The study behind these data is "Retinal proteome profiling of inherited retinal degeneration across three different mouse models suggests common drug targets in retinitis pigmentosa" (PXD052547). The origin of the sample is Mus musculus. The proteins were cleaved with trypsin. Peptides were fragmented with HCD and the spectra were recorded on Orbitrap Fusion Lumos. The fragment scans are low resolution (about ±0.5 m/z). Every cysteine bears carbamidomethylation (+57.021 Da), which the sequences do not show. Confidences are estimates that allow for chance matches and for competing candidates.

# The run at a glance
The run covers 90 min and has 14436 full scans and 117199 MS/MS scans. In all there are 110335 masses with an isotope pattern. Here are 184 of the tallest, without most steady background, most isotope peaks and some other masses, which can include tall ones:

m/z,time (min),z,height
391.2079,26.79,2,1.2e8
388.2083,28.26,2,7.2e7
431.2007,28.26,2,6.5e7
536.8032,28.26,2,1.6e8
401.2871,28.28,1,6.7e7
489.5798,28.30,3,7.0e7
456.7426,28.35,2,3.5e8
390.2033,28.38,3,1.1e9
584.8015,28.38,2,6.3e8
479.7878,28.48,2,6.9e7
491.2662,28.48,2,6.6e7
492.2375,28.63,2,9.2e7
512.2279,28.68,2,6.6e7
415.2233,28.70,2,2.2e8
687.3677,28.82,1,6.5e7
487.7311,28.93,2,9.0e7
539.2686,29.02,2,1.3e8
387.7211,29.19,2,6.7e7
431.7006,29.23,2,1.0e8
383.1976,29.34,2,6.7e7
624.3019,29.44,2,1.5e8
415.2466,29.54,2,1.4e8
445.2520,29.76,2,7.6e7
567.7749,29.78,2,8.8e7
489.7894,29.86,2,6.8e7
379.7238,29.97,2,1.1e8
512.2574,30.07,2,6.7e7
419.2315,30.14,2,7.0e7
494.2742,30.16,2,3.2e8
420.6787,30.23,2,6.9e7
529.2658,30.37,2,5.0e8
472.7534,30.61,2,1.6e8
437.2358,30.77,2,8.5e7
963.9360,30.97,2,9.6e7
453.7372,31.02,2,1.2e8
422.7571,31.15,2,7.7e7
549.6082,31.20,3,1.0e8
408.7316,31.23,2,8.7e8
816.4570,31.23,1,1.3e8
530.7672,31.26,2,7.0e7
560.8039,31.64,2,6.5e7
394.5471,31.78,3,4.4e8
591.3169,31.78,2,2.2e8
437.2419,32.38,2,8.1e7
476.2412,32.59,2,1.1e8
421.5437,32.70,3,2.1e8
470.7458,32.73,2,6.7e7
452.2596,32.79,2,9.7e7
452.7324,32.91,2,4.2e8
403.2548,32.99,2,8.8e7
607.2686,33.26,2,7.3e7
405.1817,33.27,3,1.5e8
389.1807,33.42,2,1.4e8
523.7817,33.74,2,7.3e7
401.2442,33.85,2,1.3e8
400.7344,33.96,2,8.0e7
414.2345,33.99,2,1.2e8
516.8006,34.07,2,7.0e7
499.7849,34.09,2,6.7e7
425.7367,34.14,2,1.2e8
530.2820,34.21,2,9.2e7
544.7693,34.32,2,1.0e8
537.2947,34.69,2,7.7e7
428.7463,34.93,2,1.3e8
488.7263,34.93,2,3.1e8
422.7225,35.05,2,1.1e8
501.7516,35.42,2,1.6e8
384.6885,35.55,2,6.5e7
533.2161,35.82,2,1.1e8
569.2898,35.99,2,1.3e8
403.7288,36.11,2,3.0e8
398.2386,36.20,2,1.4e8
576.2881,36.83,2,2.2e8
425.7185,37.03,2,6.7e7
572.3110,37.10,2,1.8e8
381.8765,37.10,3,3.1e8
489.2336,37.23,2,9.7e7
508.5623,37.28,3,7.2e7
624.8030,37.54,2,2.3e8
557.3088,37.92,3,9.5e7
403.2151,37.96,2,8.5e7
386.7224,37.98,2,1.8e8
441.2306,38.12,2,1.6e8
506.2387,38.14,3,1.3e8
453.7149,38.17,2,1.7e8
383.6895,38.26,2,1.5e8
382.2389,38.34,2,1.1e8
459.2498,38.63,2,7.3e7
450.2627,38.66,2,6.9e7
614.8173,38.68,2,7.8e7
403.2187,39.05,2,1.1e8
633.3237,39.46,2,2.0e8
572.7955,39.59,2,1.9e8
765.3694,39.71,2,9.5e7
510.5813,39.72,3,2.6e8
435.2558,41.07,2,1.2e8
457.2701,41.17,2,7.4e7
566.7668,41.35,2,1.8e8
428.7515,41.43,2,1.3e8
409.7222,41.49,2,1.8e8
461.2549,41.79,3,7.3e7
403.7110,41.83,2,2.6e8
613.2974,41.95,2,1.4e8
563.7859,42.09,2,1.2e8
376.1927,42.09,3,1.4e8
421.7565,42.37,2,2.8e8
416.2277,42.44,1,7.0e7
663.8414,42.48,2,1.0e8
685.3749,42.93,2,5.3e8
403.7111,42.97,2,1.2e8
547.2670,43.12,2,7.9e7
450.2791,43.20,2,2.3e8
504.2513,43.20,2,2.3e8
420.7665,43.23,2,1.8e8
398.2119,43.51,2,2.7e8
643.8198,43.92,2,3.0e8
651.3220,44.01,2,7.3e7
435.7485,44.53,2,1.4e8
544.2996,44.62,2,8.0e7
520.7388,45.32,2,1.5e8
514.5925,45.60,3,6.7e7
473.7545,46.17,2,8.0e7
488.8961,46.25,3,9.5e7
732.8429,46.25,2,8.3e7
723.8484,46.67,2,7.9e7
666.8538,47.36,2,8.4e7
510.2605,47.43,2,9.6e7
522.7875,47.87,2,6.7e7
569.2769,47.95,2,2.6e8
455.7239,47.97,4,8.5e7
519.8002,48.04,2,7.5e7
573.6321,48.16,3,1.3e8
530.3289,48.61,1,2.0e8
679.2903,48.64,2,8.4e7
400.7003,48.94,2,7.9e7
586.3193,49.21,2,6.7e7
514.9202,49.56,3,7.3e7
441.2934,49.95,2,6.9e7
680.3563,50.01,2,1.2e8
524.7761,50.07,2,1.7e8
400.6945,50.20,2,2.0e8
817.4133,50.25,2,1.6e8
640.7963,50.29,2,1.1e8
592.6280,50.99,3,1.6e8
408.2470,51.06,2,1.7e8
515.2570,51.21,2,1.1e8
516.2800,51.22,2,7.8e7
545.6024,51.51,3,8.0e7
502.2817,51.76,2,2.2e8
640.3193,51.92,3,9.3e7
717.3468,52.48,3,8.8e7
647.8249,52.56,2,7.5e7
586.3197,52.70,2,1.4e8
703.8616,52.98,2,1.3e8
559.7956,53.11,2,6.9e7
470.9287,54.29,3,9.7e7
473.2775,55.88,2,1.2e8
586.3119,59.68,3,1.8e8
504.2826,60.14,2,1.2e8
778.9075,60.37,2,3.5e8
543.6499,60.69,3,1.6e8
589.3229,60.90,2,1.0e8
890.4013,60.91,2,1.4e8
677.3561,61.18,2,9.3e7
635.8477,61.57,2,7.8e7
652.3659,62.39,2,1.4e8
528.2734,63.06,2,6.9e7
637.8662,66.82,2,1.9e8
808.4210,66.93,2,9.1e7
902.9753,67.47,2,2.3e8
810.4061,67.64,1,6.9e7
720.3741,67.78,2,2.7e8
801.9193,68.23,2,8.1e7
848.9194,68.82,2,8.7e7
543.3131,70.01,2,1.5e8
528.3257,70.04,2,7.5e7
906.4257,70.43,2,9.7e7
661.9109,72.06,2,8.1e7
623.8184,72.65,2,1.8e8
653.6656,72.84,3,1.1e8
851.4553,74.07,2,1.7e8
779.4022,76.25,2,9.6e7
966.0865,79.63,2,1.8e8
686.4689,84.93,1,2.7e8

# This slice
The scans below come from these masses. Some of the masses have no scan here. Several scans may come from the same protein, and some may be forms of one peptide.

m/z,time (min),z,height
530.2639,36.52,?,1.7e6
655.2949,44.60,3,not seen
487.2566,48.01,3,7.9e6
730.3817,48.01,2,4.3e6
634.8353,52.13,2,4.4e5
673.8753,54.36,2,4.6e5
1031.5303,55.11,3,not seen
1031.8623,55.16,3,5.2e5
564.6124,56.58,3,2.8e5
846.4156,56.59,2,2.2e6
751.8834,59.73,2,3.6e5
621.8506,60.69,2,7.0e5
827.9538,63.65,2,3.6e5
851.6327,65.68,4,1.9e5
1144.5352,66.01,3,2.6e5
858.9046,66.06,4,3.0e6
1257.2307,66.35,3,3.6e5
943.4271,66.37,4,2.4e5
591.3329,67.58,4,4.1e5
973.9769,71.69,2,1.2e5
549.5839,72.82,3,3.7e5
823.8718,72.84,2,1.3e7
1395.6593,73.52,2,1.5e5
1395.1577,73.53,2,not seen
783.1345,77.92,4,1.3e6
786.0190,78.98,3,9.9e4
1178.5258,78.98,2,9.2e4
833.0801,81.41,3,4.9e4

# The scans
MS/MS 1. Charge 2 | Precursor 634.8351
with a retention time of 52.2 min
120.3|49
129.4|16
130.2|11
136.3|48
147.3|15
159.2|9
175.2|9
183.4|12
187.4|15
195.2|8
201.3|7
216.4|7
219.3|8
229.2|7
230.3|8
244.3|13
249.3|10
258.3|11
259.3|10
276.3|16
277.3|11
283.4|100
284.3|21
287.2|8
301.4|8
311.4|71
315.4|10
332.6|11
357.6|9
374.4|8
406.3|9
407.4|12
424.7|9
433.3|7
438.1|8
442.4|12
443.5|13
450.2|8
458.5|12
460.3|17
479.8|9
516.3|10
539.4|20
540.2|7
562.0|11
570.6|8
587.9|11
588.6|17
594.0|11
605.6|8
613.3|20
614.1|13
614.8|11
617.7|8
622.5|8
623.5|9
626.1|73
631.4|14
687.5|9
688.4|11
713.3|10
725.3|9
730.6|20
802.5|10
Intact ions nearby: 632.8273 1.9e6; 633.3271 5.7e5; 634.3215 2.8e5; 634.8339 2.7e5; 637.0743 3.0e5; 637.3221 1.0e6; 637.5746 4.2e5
Labelled peaks: a_2 at 283.4, parent-H2O++ at 626.1, b_2 at 311.4, imm Y at 136.3, y_6 at 730.6, b_4 at 539.4, y_4 at 460.3, y_1 at 147.3, y_5 at 631.4, y_4-H2O at 442.4, b_3-H2O at 406.3, b_4 13C at 540.2, y_2-NH3 at 201.3
ID: FYLDVK[Carbamyl]QNAK
Confidence: 0.90
Source protein: Transcriptional activator protein Pur-alpha (Pura, P42669) (or a close relative)

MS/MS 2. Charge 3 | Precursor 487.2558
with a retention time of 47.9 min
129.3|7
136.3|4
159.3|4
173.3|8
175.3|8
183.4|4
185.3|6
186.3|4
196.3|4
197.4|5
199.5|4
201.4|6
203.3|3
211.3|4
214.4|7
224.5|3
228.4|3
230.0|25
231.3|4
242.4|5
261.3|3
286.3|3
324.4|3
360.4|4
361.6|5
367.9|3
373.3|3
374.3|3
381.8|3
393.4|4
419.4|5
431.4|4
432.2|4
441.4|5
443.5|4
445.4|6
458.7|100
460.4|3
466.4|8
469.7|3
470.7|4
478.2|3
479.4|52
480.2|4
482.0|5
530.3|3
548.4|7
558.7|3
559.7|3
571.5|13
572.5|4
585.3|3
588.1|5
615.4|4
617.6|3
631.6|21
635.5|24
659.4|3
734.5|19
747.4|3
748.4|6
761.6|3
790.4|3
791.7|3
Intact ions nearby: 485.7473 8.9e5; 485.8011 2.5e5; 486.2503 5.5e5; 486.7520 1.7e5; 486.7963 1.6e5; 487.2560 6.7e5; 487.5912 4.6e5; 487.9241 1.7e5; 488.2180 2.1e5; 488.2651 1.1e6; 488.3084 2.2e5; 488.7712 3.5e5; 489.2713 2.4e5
Labelled peaks: y_4 at 458.7, y_4++ at 230.0, y_5 at 571.5, b_3++ at 173.3, y_1 at 175.3, b_2 at 231.3, y_5 13C at 572.5, imm Y at 136.3, a_2 at 203.3
ID: DDNGKPYVLPSVR
Confidence: 0.99
Source protein: Aspartate aminotransferase, mitochondrial (Got2, P05202)

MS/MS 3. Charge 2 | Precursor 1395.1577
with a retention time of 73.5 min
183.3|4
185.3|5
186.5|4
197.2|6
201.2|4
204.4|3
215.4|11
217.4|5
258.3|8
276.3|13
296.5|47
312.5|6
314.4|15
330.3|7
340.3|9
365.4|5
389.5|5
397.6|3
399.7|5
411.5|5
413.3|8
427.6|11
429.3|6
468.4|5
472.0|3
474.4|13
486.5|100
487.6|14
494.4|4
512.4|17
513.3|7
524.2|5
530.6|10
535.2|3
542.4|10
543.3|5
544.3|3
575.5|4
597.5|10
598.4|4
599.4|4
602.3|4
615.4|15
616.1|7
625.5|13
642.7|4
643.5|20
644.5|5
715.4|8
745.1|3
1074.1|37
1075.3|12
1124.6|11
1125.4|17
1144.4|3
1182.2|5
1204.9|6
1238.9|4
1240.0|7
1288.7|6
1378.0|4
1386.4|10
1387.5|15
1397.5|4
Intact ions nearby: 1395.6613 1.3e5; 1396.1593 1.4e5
Labelled peaks: y_4 at 486.5, b_3-H2O at 296.5, y_18++ at 1074.1, b_6 at 643.5, b_3 at 314.4, y_5 at 615.4, y_4 13C at 487.6, b_6-H2O at 625.5, y_2 at 276.3, y_19++ at 1124.6, b_4 at 427.6, b_2 at 215.4, b_5 at 542.4, parent-H2O++ at 1386.4, y_5-H2O at 597.5, y_2-H2O at 258.3, b_2-H2O at 197.2, y_9 at 1204.9, b_5 13C at 543.3, b_6 13C at 644.5, y_3 at 389.5, y_4-H2O at 468.4, y_20++ at 1182.2, y_21++ at 1238.9
ID: LTVIDTPGFGDQINNENCWEPIEK
Confidence: 0.90
Source protein: Neuronal-specific septin-3 (Septin3, Q9Z1S5)

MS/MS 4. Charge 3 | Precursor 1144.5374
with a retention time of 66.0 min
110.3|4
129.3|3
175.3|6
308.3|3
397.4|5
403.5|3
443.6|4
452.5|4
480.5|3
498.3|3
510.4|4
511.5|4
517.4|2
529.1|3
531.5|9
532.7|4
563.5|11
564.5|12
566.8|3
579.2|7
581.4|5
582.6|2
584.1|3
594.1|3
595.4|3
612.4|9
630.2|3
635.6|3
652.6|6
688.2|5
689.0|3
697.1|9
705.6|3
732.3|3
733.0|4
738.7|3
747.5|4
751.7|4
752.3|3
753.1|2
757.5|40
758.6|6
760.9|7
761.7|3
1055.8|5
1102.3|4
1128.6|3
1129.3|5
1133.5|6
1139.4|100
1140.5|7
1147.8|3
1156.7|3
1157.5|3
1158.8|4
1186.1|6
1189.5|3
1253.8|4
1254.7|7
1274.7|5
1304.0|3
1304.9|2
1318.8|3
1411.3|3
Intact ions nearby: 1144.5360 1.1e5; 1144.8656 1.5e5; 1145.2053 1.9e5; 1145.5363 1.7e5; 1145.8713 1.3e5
Labelled peaks: y_6 at 757.5, b_15+++ at 564.5, y_4 at 531.5, b_6 at 612.4, b_12++ at 697.1, y_1 at 175.3, y_6 13C at 758.6, y_11++ at 652.6, y_9 at 1055.8, y_21++ at 1253.8, y_4 13C at 532.7, b_10-H2O at 1158.8, imm H at 110.3, b_5 at 498.3, y_3 at 403.5, b_6-NH3 at 595.4, y_19++ at 1128.6, b_5-H2O at 480.5, y_11 at 1304.0, y_10 at 1156.7, y_11 13C at 1304.9
ID: EGSSHNWQHITDQIGMFCFTGLKPEQVER
Confidence: 0.99
Source protein: Aspartate aminotransferase, mitochondrial (Got2, P05202)

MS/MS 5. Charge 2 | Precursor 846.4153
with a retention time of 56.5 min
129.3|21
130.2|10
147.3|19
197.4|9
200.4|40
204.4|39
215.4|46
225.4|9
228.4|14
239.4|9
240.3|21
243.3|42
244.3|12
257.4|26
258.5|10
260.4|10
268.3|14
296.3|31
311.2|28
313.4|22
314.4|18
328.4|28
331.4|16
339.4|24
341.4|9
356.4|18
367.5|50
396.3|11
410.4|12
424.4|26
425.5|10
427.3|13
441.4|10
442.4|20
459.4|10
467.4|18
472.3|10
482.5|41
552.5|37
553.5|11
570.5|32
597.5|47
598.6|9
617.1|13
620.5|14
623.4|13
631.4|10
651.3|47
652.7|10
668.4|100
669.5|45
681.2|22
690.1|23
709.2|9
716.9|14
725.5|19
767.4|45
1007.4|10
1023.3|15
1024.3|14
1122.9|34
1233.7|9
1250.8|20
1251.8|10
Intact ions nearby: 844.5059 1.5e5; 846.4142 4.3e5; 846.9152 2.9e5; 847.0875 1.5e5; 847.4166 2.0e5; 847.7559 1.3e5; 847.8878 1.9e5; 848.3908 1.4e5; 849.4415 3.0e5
Labelled peaks: y_6 at 668.4, y_3 at 367.5, y_5 at 597.5, a_2 at 215.4, y_7 at 767.4, b_2 at 243.3, y_4 at 482.5, y_2 at 204.4, b_5-H2O at 552.5, y_10 at 1122.9, b_5 at 570.5, b_3-H2O at 296.3, b_4-H2O at 424.4, y_12++ at 690.1, y_1-H2O at 129.3, b_4 at 442.4, y_11 at 1250.8, y_13++ at 725.5, y_1 at 147.3, b_6-NH3 at 652.7, y_11 13C at 1251.8, b_2-H2O at 225.4, y_5 13C at 598.6
ID: ELAQQVQQVADDYGK
Confidence: 0.99
Source protein: Probable ATP-dependent RNA helicase DDX17 (Ddx17, Q501J6)

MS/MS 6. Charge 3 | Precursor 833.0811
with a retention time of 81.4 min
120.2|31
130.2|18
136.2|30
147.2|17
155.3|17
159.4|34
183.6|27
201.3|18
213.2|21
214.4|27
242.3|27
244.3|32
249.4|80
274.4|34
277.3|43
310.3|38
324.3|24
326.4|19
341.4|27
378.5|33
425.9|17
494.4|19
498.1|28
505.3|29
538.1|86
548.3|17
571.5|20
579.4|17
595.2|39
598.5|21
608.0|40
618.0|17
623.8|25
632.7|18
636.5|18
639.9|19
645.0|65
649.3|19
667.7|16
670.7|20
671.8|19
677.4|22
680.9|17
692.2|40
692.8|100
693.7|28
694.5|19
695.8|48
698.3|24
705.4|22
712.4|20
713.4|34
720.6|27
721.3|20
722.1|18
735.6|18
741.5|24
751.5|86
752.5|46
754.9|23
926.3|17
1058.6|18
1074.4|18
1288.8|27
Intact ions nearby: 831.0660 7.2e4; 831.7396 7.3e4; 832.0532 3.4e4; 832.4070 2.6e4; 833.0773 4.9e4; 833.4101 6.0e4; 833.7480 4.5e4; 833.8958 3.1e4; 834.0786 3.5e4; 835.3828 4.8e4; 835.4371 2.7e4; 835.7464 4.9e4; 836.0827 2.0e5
Labelled peaks: y_13++ at 692.8, y_7 at 751.5, y_10++ at 538.1, y_7 13C at 752.5, y_5 or y_11++ at 595.2, b_2 at 274.4, imm W at 159.4, imm F at 120.2, b_5 at 698.3, y_6-NH3 at 677.4, y_6 at 694.5, y_4 at 494.4, y_10 at 1074.4, y_1-NH3 at 130.2, b_7 at 926.3, y_1 at 147.2
ID: SWWTHVEMGPPDPILGVTEAFK
Confidence: 0.99
Source protein: Aspartate aminotransferase, mitochondrial (Got2, P05202)

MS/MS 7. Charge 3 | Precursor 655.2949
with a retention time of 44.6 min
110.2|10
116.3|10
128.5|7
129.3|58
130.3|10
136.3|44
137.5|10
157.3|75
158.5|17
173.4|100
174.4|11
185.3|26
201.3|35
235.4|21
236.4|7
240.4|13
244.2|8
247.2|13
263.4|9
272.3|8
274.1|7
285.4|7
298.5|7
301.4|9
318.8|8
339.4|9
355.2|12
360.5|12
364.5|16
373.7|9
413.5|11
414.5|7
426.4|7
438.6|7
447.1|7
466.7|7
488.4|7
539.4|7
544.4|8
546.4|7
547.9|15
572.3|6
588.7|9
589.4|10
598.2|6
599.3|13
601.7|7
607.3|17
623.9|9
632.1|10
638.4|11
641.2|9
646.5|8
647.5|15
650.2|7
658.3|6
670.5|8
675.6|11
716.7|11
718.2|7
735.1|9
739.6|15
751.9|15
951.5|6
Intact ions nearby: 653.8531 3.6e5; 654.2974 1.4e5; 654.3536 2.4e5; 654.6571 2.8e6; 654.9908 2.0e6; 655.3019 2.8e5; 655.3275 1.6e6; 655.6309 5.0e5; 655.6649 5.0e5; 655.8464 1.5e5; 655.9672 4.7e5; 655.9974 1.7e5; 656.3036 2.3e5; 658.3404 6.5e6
Labelled peaks: y_1-H2O at 157.3, b_6++ at 201.3, b_17++ at 716.7, b_14++ at 589.4, b_7 at 488.4
ID: SAGGGASCATNAATAPSWNGR
Confidence: 0.45
Source protein: Uncharacterized protein (Zfp579, Q9CTJ6), if the peptide is right

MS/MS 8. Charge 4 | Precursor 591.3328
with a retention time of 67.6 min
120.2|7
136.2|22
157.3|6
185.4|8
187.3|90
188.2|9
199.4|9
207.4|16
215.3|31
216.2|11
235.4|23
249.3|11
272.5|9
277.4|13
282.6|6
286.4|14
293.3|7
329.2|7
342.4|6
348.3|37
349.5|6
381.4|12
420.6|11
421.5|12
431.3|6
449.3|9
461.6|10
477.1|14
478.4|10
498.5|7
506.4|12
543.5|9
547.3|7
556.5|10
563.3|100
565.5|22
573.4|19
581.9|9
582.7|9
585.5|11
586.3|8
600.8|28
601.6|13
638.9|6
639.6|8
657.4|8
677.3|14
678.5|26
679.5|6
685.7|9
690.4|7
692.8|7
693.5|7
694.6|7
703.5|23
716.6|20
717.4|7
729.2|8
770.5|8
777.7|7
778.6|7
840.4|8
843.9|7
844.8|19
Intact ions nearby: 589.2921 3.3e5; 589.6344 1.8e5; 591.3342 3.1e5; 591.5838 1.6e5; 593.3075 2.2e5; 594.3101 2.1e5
Labelled peaks: y_14+++ at 563.3, a_2 at 187.3, b_2 at 215.3, y_11++ at 703.5, imm Y at 136.2, y_18+++ at 716.6, y_5 at 677.3, b_3 or y_2-H2O at 286.4, y_9++ at 585.5, b_4 at 449.3, b_6-H2O at 657.4, b_4-H2O at 431.3
ID: TLAYLLPAIVHINHQPYLER as its M+1 isotope
Confidence: 0.85
Source protein: Probable ATP-dependent RNA helicase DDX17 (Ddx17, Q501J6)

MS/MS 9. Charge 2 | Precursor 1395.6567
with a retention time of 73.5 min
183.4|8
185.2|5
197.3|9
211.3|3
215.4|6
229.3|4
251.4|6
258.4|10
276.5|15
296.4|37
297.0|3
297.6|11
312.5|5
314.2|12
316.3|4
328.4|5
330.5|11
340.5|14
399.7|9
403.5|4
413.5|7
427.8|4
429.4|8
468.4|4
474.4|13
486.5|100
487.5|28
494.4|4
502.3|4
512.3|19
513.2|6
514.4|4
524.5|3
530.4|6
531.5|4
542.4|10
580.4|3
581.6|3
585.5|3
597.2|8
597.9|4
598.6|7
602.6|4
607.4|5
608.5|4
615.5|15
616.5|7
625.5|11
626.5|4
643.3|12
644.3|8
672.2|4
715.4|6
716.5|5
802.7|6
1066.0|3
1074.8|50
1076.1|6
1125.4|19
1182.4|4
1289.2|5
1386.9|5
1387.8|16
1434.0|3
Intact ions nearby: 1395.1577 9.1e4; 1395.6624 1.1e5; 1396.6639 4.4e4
Labelled peaks: y_4 at 486.5, y_18++ at 1074.8, b_3-H2O at 296.4, y_4 13C at 487.5, y_19++ at 1125.4, y_2 at 276.5, y_5 at 615.5, b_6 at 643.3, b_3 at 314.2, b_6-H2O at 625.5, b_5 at 542.4, b_2-H2O at 197.3, y_5 13C at 616.5, b_2 at 215.4, parent-H2O++ at 1386.9, y_4-H2O at 468.4, b_6-H2O 13C at 626.5, b_5-H2O at 524.5
ID: LTVIDTPGFGDQINNEN[Deamidated]CWEPIEK
Confidence: 0.45
Next best: LTVIDTPGFGDQINN[Deamidated]ENCWEPIEK - 0.15; LTVIDTPGFGDQIN[Deamidated]NENCWEPIEK - 0.10; LTVIDTPGFGDQ[Deamidated]INNENCWEPIEK - 0.05
Source protein: Neuronal-specific septin-3 (Septin3, Q9Z1S5), if the peptide is right

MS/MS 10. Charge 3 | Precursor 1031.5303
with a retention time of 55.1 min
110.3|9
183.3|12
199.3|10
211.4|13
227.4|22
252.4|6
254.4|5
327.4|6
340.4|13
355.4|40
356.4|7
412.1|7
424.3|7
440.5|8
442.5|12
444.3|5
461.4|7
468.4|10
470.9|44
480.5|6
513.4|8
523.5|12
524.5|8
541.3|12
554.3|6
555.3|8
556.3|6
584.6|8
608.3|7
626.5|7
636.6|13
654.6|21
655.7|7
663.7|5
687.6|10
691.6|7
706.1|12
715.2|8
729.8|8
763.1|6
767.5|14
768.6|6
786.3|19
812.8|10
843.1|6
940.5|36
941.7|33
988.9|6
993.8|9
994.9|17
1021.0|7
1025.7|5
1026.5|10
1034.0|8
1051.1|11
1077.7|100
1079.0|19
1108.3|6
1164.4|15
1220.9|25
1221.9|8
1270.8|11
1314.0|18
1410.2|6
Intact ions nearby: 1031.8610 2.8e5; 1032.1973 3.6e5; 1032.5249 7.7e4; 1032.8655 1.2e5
Labelled peaks: y_7++ at 470.9, y_7 at 940.5, b_6 at 654.6, b_7 at 767.5, b_3 at 340.4, b_2 at 211.4, b_6-H2O at 636.6, a_2 at 183.3, b_4 at 468.4, y_5 at 687.6, b_9 at 993.8, imm H at 110.3, a_4 at 440.5, b_5 at 555.3, b_6 13C at 655.7, a_6 at 626.5, y_3 at 461.4, b_7 13C at 768.6, parent-H2O+++ at 1025.7
ID: IPEQSVLLLHACAHNPTGVDPRPEQWK
Confidence: 0.90
Source protein: Aspartate aminotransferase, mitochondrial (Got2, P05202)

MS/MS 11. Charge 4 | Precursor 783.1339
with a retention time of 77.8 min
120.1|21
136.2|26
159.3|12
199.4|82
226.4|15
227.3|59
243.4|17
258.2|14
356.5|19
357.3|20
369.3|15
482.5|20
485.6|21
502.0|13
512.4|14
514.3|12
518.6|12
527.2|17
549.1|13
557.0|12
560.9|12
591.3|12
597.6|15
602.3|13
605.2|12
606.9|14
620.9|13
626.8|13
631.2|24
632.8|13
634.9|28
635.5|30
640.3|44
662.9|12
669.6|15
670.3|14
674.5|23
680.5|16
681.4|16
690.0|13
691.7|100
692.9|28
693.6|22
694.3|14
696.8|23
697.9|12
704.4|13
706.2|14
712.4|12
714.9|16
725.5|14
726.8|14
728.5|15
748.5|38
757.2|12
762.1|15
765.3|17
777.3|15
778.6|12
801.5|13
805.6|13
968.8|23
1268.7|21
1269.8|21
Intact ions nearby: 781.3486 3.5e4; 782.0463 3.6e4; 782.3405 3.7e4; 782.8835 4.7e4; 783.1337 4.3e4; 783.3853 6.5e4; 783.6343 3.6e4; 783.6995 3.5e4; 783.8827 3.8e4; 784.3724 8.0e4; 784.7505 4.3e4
Labelled peaks: b_11++ at 640.3, b_17++ at 968.8, b_5 at 674.5, imm F at 120.1, b_4 at 527.2, b_13++ at 762.1, y_13++ at 726.8, b_18+++ at 690.0, imm W at 159.3
ID: RALWM[Oxidation]PQPVPSWGRAGEMGPCWLAFGR
Confidence: 0.45
Source protein: MKIAA4105 protein (Large2, Q571K8), if the peptide is right

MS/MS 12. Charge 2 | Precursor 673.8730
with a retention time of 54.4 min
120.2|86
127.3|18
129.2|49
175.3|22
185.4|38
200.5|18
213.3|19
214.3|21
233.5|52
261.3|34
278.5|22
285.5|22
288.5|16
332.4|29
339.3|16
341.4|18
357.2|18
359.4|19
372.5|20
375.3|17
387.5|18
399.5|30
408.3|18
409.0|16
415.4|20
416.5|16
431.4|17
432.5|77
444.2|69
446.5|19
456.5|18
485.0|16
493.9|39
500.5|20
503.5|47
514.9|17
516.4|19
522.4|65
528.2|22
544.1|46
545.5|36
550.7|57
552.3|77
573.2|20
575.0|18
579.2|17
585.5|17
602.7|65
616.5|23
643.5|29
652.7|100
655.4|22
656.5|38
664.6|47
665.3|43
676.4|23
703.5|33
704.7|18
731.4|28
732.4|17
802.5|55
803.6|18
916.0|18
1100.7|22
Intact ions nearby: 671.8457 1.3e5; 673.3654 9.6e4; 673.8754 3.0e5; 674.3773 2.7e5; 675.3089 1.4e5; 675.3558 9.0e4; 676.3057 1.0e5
Labelled peaks: no ion series assigned
ID: no reliable match

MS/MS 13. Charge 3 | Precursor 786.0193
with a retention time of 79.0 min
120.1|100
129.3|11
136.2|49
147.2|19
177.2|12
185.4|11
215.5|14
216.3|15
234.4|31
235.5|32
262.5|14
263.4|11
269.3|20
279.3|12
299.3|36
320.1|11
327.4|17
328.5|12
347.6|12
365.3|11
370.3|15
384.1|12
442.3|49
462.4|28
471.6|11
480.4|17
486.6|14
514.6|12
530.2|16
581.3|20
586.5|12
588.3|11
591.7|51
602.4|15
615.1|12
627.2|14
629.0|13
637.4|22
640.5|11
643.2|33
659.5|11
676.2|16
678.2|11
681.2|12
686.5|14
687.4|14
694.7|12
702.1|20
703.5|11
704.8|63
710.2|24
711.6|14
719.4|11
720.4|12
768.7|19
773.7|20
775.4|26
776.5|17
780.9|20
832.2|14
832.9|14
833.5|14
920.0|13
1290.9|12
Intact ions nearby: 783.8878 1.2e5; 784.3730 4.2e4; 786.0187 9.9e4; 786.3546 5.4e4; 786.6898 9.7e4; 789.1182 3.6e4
Labelled peaks: imm F at 120.1, y_6 at 704.8, y_11++ or y_5 at 591.7, imm Y at 136.2, b_3 at 442.3, a_2 at 299.3, y_2 at 234.4, y_4 at 462.4, y_7 at 775.4, y_14++ at 773.7, y_1 at 147.2, b_2 at 327.4, y_7 13C at 776.5, y_2-H2O at 216.3, b_7++ at 486.6, y_6-H2O at 686.5, y_3 at 347.6, b_9++ at 588.3, y_1-H2O at 129.3, b_11++ at 719.4
ID: YYDPK[Carbamyl]TCGFDFSGALEDISK
Confidence: 0.85
Source protein: Aspartate aminotransferase, mitochondrial (Got2, P05202)

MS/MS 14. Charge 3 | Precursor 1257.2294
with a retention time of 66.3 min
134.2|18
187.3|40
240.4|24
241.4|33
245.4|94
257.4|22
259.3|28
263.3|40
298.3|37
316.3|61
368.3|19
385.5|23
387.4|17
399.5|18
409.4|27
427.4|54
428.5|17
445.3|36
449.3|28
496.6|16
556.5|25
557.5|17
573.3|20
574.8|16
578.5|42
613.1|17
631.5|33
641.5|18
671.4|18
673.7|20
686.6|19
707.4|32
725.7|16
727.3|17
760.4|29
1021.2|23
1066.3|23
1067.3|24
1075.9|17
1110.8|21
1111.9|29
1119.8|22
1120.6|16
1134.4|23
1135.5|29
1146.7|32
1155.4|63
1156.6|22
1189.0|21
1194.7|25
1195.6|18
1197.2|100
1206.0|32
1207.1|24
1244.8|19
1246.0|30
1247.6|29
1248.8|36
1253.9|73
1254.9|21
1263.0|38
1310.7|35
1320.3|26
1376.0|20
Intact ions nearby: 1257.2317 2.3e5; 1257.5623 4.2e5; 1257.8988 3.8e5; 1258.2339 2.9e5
Labelled peaks: b_20++ at 1155.4, y_5 at 578.5, y_2 at 263.3, y_6 at 707.4, b_21++ at 1206.0, y_11 at 1247.6, y_4 at 449.3, b_10 at 1194.7, y_10 at 1134.4, b_19++ at 1119.8, b_19-H2O++ at 1110.8, y_1 at 134.2, b_10 13C at 1195.6
ID: AACEQLHQQQQQQQEETTAATLLLQGEEEGEED
Confidence: 0.90
Source protein: Transcriptional activator protein Pur-alpha (Pura, P42669)

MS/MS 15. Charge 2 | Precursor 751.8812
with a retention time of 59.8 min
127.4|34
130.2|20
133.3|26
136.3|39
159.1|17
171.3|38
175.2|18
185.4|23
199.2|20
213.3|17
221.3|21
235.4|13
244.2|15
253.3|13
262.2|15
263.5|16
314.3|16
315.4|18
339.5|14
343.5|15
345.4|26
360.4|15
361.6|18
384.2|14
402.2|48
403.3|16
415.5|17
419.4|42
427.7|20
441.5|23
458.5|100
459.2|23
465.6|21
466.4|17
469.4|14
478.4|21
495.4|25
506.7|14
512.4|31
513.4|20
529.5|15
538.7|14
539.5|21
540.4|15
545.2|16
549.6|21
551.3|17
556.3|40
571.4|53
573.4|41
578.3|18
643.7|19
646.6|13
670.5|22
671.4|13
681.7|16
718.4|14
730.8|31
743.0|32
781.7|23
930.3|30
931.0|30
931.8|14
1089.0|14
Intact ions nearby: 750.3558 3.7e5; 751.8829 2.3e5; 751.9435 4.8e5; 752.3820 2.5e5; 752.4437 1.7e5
Relative to scan 2, the neutral mass is about 43.00 Da heavier. Shared peaks include that scan's y_1, y_4 and y_5.
Labelled peaks: y_4 at 458.5, y_5 at 571.4, b_4 at 402.2, b_5 at 573.4, b_5-NH3 at 556.3, imm Y at 136.3, parent-H2O++ at 743.0, y_8 at 930.3, b_3 at 345.4, y_6 or b_6 at 670.5, y_1 at 175.2, b_2-H2O at 213.3, a_5 at 545.2, b_4 13C at 403.3, b_4-H2O at 384.2
ID: DDNGK[Carbamyl]PYVLPSVR
Confidence: 0.90
Source protein: Aspartate aminotransferase, mitochondrial (Got2, P05202)

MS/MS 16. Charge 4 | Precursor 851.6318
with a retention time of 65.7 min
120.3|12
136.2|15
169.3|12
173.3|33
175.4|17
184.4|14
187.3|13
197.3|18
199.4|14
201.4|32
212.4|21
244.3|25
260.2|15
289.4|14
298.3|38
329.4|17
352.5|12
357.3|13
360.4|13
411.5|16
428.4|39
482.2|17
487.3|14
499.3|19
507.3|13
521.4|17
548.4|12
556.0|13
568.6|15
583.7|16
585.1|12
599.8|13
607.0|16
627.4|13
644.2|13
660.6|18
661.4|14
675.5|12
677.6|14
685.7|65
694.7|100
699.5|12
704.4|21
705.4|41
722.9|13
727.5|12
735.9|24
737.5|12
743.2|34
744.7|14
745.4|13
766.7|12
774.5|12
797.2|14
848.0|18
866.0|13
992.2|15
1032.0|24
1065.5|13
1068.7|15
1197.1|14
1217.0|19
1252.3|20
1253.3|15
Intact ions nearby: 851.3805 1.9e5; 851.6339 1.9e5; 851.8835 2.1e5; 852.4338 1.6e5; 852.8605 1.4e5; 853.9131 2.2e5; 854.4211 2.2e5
Labelled peaks: y_11++ at 685.7, b_4 at 428.4, y_5 at 704.4, b_2 at 212.4, y_20++ at 1252.3, b_5 at 499.3, y_1 at 175.4, imm Y at 136.2, a_2 at 184.4, y_4 at 548.4, imm F at 120.3
ID: NPTDACQLNYDMHNPFDICAASYRPIYR as its M+1 isotope
Confidence: 0.40
Next best: NPTDACQLN[Deamidated]YDMHNPFDICAASYRPIYR - 0.10; NPTDACQLNYDMHN[Deamidated]PFDICAASYRPIYR - 0.10
Source protein: Coatomer subunit alpha (Copa, Q8CIE6), if the peptide is right

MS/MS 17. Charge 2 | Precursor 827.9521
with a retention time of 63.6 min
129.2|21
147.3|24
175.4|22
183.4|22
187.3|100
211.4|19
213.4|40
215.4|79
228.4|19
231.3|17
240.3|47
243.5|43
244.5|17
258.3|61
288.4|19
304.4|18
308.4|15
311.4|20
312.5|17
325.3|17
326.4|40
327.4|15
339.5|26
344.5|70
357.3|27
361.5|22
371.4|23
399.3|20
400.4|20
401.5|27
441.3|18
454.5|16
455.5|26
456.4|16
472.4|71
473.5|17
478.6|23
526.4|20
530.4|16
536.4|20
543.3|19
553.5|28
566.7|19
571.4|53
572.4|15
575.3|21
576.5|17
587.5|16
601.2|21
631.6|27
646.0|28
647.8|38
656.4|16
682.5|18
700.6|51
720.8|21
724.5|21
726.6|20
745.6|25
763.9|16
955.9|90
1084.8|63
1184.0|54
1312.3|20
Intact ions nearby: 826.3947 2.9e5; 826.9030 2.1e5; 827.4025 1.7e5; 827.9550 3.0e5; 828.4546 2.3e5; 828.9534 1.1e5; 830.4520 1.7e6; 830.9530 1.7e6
Labelled peaks: a_2 at 187.3, y_8 at 955.9, b_2 at 215.4, b_4 at 472.4, b_3 at 344.5, y_9 at 1084.8, y_10 at 1184.0, b_5 at 571.4, b_6 at 700.6, b_3-H2O at 326.4, b_5-H2O at 553.5, y_3 at 401.5, y_5 at 631.6, b_4-NH3 at 455.5, y_6 at 745.6, y_8++ at 478.6, y_1 at 175.4, y_2 at 288.4, b_6-H2O at 682.5, b_4 13C at 473.5, y_4 at 530.4, b_4-H2O at 454.5, b_5 13C at 572.4
ID: TLEQVEPLNTEILR
Confidence: 0.99
Source protein: ABC-type organic anion transporter ABCA8B (Abca8b, Q8K440)

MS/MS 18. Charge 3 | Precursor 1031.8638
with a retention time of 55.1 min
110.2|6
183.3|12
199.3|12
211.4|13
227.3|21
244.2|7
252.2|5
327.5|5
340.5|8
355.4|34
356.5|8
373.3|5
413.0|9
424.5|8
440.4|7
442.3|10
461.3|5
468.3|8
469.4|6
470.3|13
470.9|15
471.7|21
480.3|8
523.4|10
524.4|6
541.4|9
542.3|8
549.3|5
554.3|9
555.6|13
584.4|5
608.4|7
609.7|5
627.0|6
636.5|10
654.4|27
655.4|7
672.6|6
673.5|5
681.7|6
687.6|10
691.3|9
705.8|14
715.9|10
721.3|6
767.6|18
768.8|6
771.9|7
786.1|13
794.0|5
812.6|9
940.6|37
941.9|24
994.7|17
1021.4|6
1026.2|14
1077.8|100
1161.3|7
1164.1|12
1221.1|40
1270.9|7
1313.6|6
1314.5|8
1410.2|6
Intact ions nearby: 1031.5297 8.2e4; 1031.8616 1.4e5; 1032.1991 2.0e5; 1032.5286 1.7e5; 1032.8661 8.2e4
Labelled peaks: b_20++ at 1077.8, y_7 at 940.6, b_6 at 654.4, b_17++ at 941.9, b_7 at 767.6, y_7++ at 470.9, y_12++ at 705.8, parent-H2O+++ at 1026.2, b_5 at 555.6, b_2 at 211.4, a_2 at 183.3, y_20++ at 1164.1, b_6-H2O at 636.5, y_5 at 687.6, b_3 at 340.5, b_4 at 468.3, a_4 at 440.4, b_6 13C at 655.4, imm H at 110.2, b_12++ at 681.7, y_3 at 461.3
ID: IPEQSVLLLHACAHN[Deamidated]PTGVDPRPEQWK
Confidence: 0.45
Source protein: Aspartate aminotransferase, mitochondrial (Got2, P05202), if the peptide is right

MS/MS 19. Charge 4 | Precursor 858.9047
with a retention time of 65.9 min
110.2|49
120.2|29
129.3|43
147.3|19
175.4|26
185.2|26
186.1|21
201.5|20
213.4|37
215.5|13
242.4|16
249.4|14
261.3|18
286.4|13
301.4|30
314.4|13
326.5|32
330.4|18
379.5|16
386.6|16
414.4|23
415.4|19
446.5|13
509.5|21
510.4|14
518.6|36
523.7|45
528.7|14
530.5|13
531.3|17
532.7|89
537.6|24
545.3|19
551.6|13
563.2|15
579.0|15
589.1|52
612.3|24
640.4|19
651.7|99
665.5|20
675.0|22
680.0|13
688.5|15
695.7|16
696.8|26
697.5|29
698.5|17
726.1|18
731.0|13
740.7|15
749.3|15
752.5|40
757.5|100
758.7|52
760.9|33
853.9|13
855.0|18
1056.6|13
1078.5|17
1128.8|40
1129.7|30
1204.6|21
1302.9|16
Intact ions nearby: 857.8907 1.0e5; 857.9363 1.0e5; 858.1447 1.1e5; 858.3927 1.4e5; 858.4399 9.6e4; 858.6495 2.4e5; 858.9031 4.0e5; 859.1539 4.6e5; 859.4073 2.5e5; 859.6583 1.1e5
Labelled peaks: y_6 at 757.5, b_9++ at 532.7, b_10++ at 589.1, imm H at 110.2, y_19++ at 1128.8, b_13++ at 760.9, imm F at 120.2, y_1 at 175.4, b_6 at 612.3, y_4 at 531.3, y_18++ at 1078.5, y_6++ at 379.5, y_10++ at 579.0, y_9++ at 528.7
ID: EGSSHNWQHITDQIGMFCFTGLKPEQVER as its M+1 isotope
Confidence: 0.80
Source protein: Aspartate aminotransferase, mitochondrial (Got2, P05202), if the peptide is right

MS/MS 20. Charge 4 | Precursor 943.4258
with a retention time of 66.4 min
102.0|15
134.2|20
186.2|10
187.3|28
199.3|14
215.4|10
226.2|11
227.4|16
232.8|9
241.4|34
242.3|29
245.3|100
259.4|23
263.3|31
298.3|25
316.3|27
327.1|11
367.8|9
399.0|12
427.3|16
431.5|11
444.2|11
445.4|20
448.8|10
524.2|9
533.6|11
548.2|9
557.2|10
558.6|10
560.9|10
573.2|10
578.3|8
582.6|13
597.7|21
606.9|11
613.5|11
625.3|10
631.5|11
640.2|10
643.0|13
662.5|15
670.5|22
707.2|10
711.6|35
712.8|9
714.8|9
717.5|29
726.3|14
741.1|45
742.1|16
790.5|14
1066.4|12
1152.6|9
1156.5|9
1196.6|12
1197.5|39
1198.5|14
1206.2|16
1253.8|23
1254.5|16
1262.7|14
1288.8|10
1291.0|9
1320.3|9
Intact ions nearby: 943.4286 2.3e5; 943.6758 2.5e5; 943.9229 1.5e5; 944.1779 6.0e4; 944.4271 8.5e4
Labelled peaks: y_2 at 263.3, b_10++ at 597.7, y_1 at 134.2, b_9 at 1066.4, b_21-H2O++ at 1196.6, y_6 at 707.2, y_5 at 578.3
ID: AACEQLHQQQQQQQEETTAATLLLQGEEEGEED as its M+1 isotope
Confidence: 0.45
Next best: AACEQLHQQQQ[Deamidated]QQQEETTAATLLLQGEEEGEED - 0.15; AACEQLHQQQQQ[Deamidated]QQEETTAATLLLQGEEEGEED - 0.05; AACEQLHQQQ[Deamidated]QQQQEETTAATLLLQGEEEGEED - 0.05
Source protein: Transcriptional activator protein Pur-alpha (Pura, P42669), if the peptide is right

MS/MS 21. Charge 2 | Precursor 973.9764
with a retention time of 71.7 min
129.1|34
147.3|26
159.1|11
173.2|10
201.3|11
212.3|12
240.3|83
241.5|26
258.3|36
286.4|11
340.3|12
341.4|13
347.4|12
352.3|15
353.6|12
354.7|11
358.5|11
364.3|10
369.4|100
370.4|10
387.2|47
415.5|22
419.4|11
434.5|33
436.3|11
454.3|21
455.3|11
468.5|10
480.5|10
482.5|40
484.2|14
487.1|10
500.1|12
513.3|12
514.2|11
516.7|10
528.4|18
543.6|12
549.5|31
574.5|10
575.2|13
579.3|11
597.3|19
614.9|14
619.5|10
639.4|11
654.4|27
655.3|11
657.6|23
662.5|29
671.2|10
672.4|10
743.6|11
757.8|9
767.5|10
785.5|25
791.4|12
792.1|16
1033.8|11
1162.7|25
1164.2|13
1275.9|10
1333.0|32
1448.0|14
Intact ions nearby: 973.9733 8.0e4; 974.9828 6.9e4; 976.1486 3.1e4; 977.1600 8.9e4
Labelled peaks: b_3-H2O at 369.4, b_2-H2O at 240.3, b_3 at 387.2, b_4-H2O at 482.5, b_2 at 258.3, y_1-H2O at 129.1, y_4 at 434.5, y_12 at 1333.0, y_5 at 549.5, y_6 at 662.5, b_6-H2O at 654.4, y_1 at 147.3, y_10 at 1162.7, b_7 at 785.5, y_13 at 1448.0, y_3 at 347.4, y_7 at 791.4, y_9 at 1033.8, y_11 at 1275.9, b_7-H2O at 767.5
ID: EQELDGLELEELDSSIK
Confidence: 0.99
Source protein: ABC-type organic anion transporter ABCA8B (Abca8b, Q8K440)

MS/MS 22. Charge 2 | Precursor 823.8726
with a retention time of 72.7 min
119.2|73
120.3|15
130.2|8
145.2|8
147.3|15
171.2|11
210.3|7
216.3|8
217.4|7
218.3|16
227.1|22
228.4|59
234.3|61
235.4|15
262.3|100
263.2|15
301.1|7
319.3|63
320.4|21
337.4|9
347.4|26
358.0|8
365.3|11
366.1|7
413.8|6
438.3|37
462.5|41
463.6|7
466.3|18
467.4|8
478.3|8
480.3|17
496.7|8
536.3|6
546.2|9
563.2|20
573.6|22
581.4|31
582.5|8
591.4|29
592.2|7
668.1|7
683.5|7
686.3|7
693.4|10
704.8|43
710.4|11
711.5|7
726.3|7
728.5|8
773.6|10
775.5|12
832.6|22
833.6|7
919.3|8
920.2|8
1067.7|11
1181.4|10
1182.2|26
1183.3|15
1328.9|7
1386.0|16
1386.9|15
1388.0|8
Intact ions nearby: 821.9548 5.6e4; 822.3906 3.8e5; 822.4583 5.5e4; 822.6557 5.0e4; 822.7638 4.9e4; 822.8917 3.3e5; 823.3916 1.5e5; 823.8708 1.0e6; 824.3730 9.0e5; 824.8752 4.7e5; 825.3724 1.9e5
Compared with scan 13, this peptide measures about 709.31 Da lighter. Shared peaks include that scan's y_1, y_2, y_3, y_4, y_6, y_7 and y_14++.
Labelled peaks: b_2 at 262.3, b_3 at 319.3, y_2 at 234.3, y_6 at 704.8, y_4 at 462.5, a_4 at 438.3, b_5 at 581.4, y_5 or y_11++ at 591.4, y_3 at 347.4, y_5-H2O at 573.6, y_8 at 832.6, b_4 at 466.3, y_13 at 1386.0, y_1 at 147.3, y_13 13C at 1386.9, imm F at 120.3, y_7 at 775.5, b_6-H2O at 710.4, y_14++ at 773.6, b_5 13C at 582.5, y_1-NH3 at 130.2, y_2-H2O at 216.3, b_6 at 728.5, y_12 at 1328.9, y_8 13C at 833.6, y_4 13C at 463.6
ID: TCGFDFSGALEDISK
Confidence: 0.99
Source protein: Aspartate aminotransferase, mitochondrial (Got2, P05202)

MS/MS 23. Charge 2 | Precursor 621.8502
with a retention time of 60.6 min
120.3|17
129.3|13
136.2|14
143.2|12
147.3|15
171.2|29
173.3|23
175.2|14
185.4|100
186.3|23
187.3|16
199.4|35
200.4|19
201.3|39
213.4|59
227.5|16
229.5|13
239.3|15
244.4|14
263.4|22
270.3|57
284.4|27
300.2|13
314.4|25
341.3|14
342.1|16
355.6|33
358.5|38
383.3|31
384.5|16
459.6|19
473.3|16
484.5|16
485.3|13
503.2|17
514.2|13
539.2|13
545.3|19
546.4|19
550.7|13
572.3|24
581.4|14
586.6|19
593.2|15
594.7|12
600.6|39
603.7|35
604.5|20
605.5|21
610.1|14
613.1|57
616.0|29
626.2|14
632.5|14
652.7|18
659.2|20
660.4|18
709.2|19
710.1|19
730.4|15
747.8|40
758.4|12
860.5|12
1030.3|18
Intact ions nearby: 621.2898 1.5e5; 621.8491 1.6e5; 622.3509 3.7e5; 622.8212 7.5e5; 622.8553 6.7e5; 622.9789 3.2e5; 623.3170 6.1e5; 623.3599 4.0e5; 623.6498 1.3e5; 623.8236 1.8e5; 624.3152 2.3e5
Labelled peaks: a_2 at 185.4, b_2 at 213.4, parent-H2O++ at 613.1, b_3 at 270.3, y_6 at 747.8, b_4 at 383.3, y_6-NH3 at 730.4, y_1 at 147.3, y_5 at 632.5, y_1-H2O at 129.3, y_7 at 860.5
ID: VLGLLDEENIK
Confidence: 0.99
Source protein: ABC-type organic anion transporter ABCA8B (Abca8b, Q8K440)

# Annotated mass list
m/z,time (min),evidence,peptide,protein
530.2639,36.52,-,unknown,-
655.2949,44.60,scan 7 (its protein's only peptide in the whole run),SAGGGASCATNAATAPSWNGR (only a guess),"Zfp579, if the peptide is right (rests on one peptide)"
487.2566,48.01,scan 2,DDNGKPYVLPSVR,Got2
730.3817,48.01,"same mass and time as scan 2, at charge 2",DDNGKPYVLPSVR,Got2
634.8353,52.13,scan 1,FYLDVK[Carbamyl]QNAK,Pura (or a close relative)
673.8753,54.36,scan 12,unknown,-
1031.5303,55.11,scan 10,IPEQSVLLLHACAHNPTGVDPRPEQWK,Got2
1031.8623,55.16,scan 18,IPEQSVLLLHACAHN[Deamidated]PTGVDPRPEQWK (only a guess),"Got2, if the peptide is right"
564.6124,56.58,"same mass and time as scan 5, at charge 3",ELAQQVQQVADDYGK,Ddx17
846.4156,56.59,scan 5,ELAQQVQQVADDYGK,Ddx17
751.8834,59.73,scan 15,DDNGK[Carbamyl]PYVLPSVR,Got2
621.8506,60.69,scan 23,VLGLLDEENIK,Abca8b
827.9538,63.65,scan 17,TLEQVEPLNTEILR,Abca8b
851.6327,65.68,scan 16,NPTDACQLNYDMHNPFDICAASYRPIYR as its M+1 isotope (only a guess),"Copa, if the peptide is right"
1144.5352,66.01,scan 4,EGSSHNWQHITDQIGMFCFTGLKPEQVER,Got2
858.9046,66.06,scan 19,EGSSHNWQHITDQIGMFCFTGLKPEQVER as its M+1 isotope (uncertain),"Got2, if the peptide is right"
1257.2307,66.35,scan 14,AACEQLHQQQQQQQEETTAATLLLQGEEEGEED,Pura
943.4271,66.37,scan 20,AACEQLHQQQQQQQEETTAATLLLQGEEEGEED as its M+1 isotope (only a guess),"Pura, if the peptide is right"
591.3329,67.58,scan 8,TLAYLLPAIVHINHQPYLER as its M+1 isotope,Ddx17
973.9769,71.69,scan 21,EQELDGLELEELDSSIK,Abca8b
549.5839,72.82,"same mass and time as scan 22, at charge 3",TCGFDFSGALEDISK,Got2
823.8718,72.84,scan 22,TCGFDFSGALEDISK,Got2
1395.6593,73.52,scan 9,LTVIDTPGFGDQINNEN[Deamidated]CWEPIEK (only a guess),"Septin3, if the peptide is right"
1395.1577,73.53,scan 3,LTVIDTPGFGDQINNENCWEPIEK,Septin3
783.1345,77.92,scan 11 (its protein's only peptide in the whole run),RALWM[Oxidation]PQPVPSWGRAGEMGPCWLAFGR (only a guess),"Large2, if the peptide is right (rests on one peptide)"
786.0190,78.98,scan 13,YYDPK[Carbamyl]TCGFDFSGALEDISK,Got2
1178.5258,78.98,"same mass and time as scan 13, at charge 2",YYDPK[Carbamyl]TCGFDFSGALEDISK,Got2
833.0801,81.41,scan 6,SWWTHVEMGPPDPILGVTEAFK,Got2

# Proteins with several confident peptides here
- Scans 1 and 14: 2 peptides of Transcriptional activator protein Pur-alpha (Pura, P42669). These scans cover residues 72-81 and 289-321 of its 321 residues. 1 of the peptides could also come from a close relative. Scan 20 may belong here too.
- Scans 2, 4, 6, 10, 13, 15 and 22: 6 peptides of Aspartate aminotransferase, mitochondrial (Got2, P05202). These scans cover residues 31-52, 69-81, 181-227 and 365-393 of its 430 residues. Scans 18 and 19 may belong here too.
- Scans 5 and 8: 2 peptides of Probable ATP-dependent RNA helicase DDX17 (Ddx17, Q501J6). These scans cover residues 143-162 and 176-190 of its 650 residues.
- Scans 17, 21 and 23: 3 peptides of ABC-type organic anion transporter ABCA8B (Abca8b, Q8K440). These scans cover residues 104-114, 1519-1532 and 1595-1611 of its 1620 residues.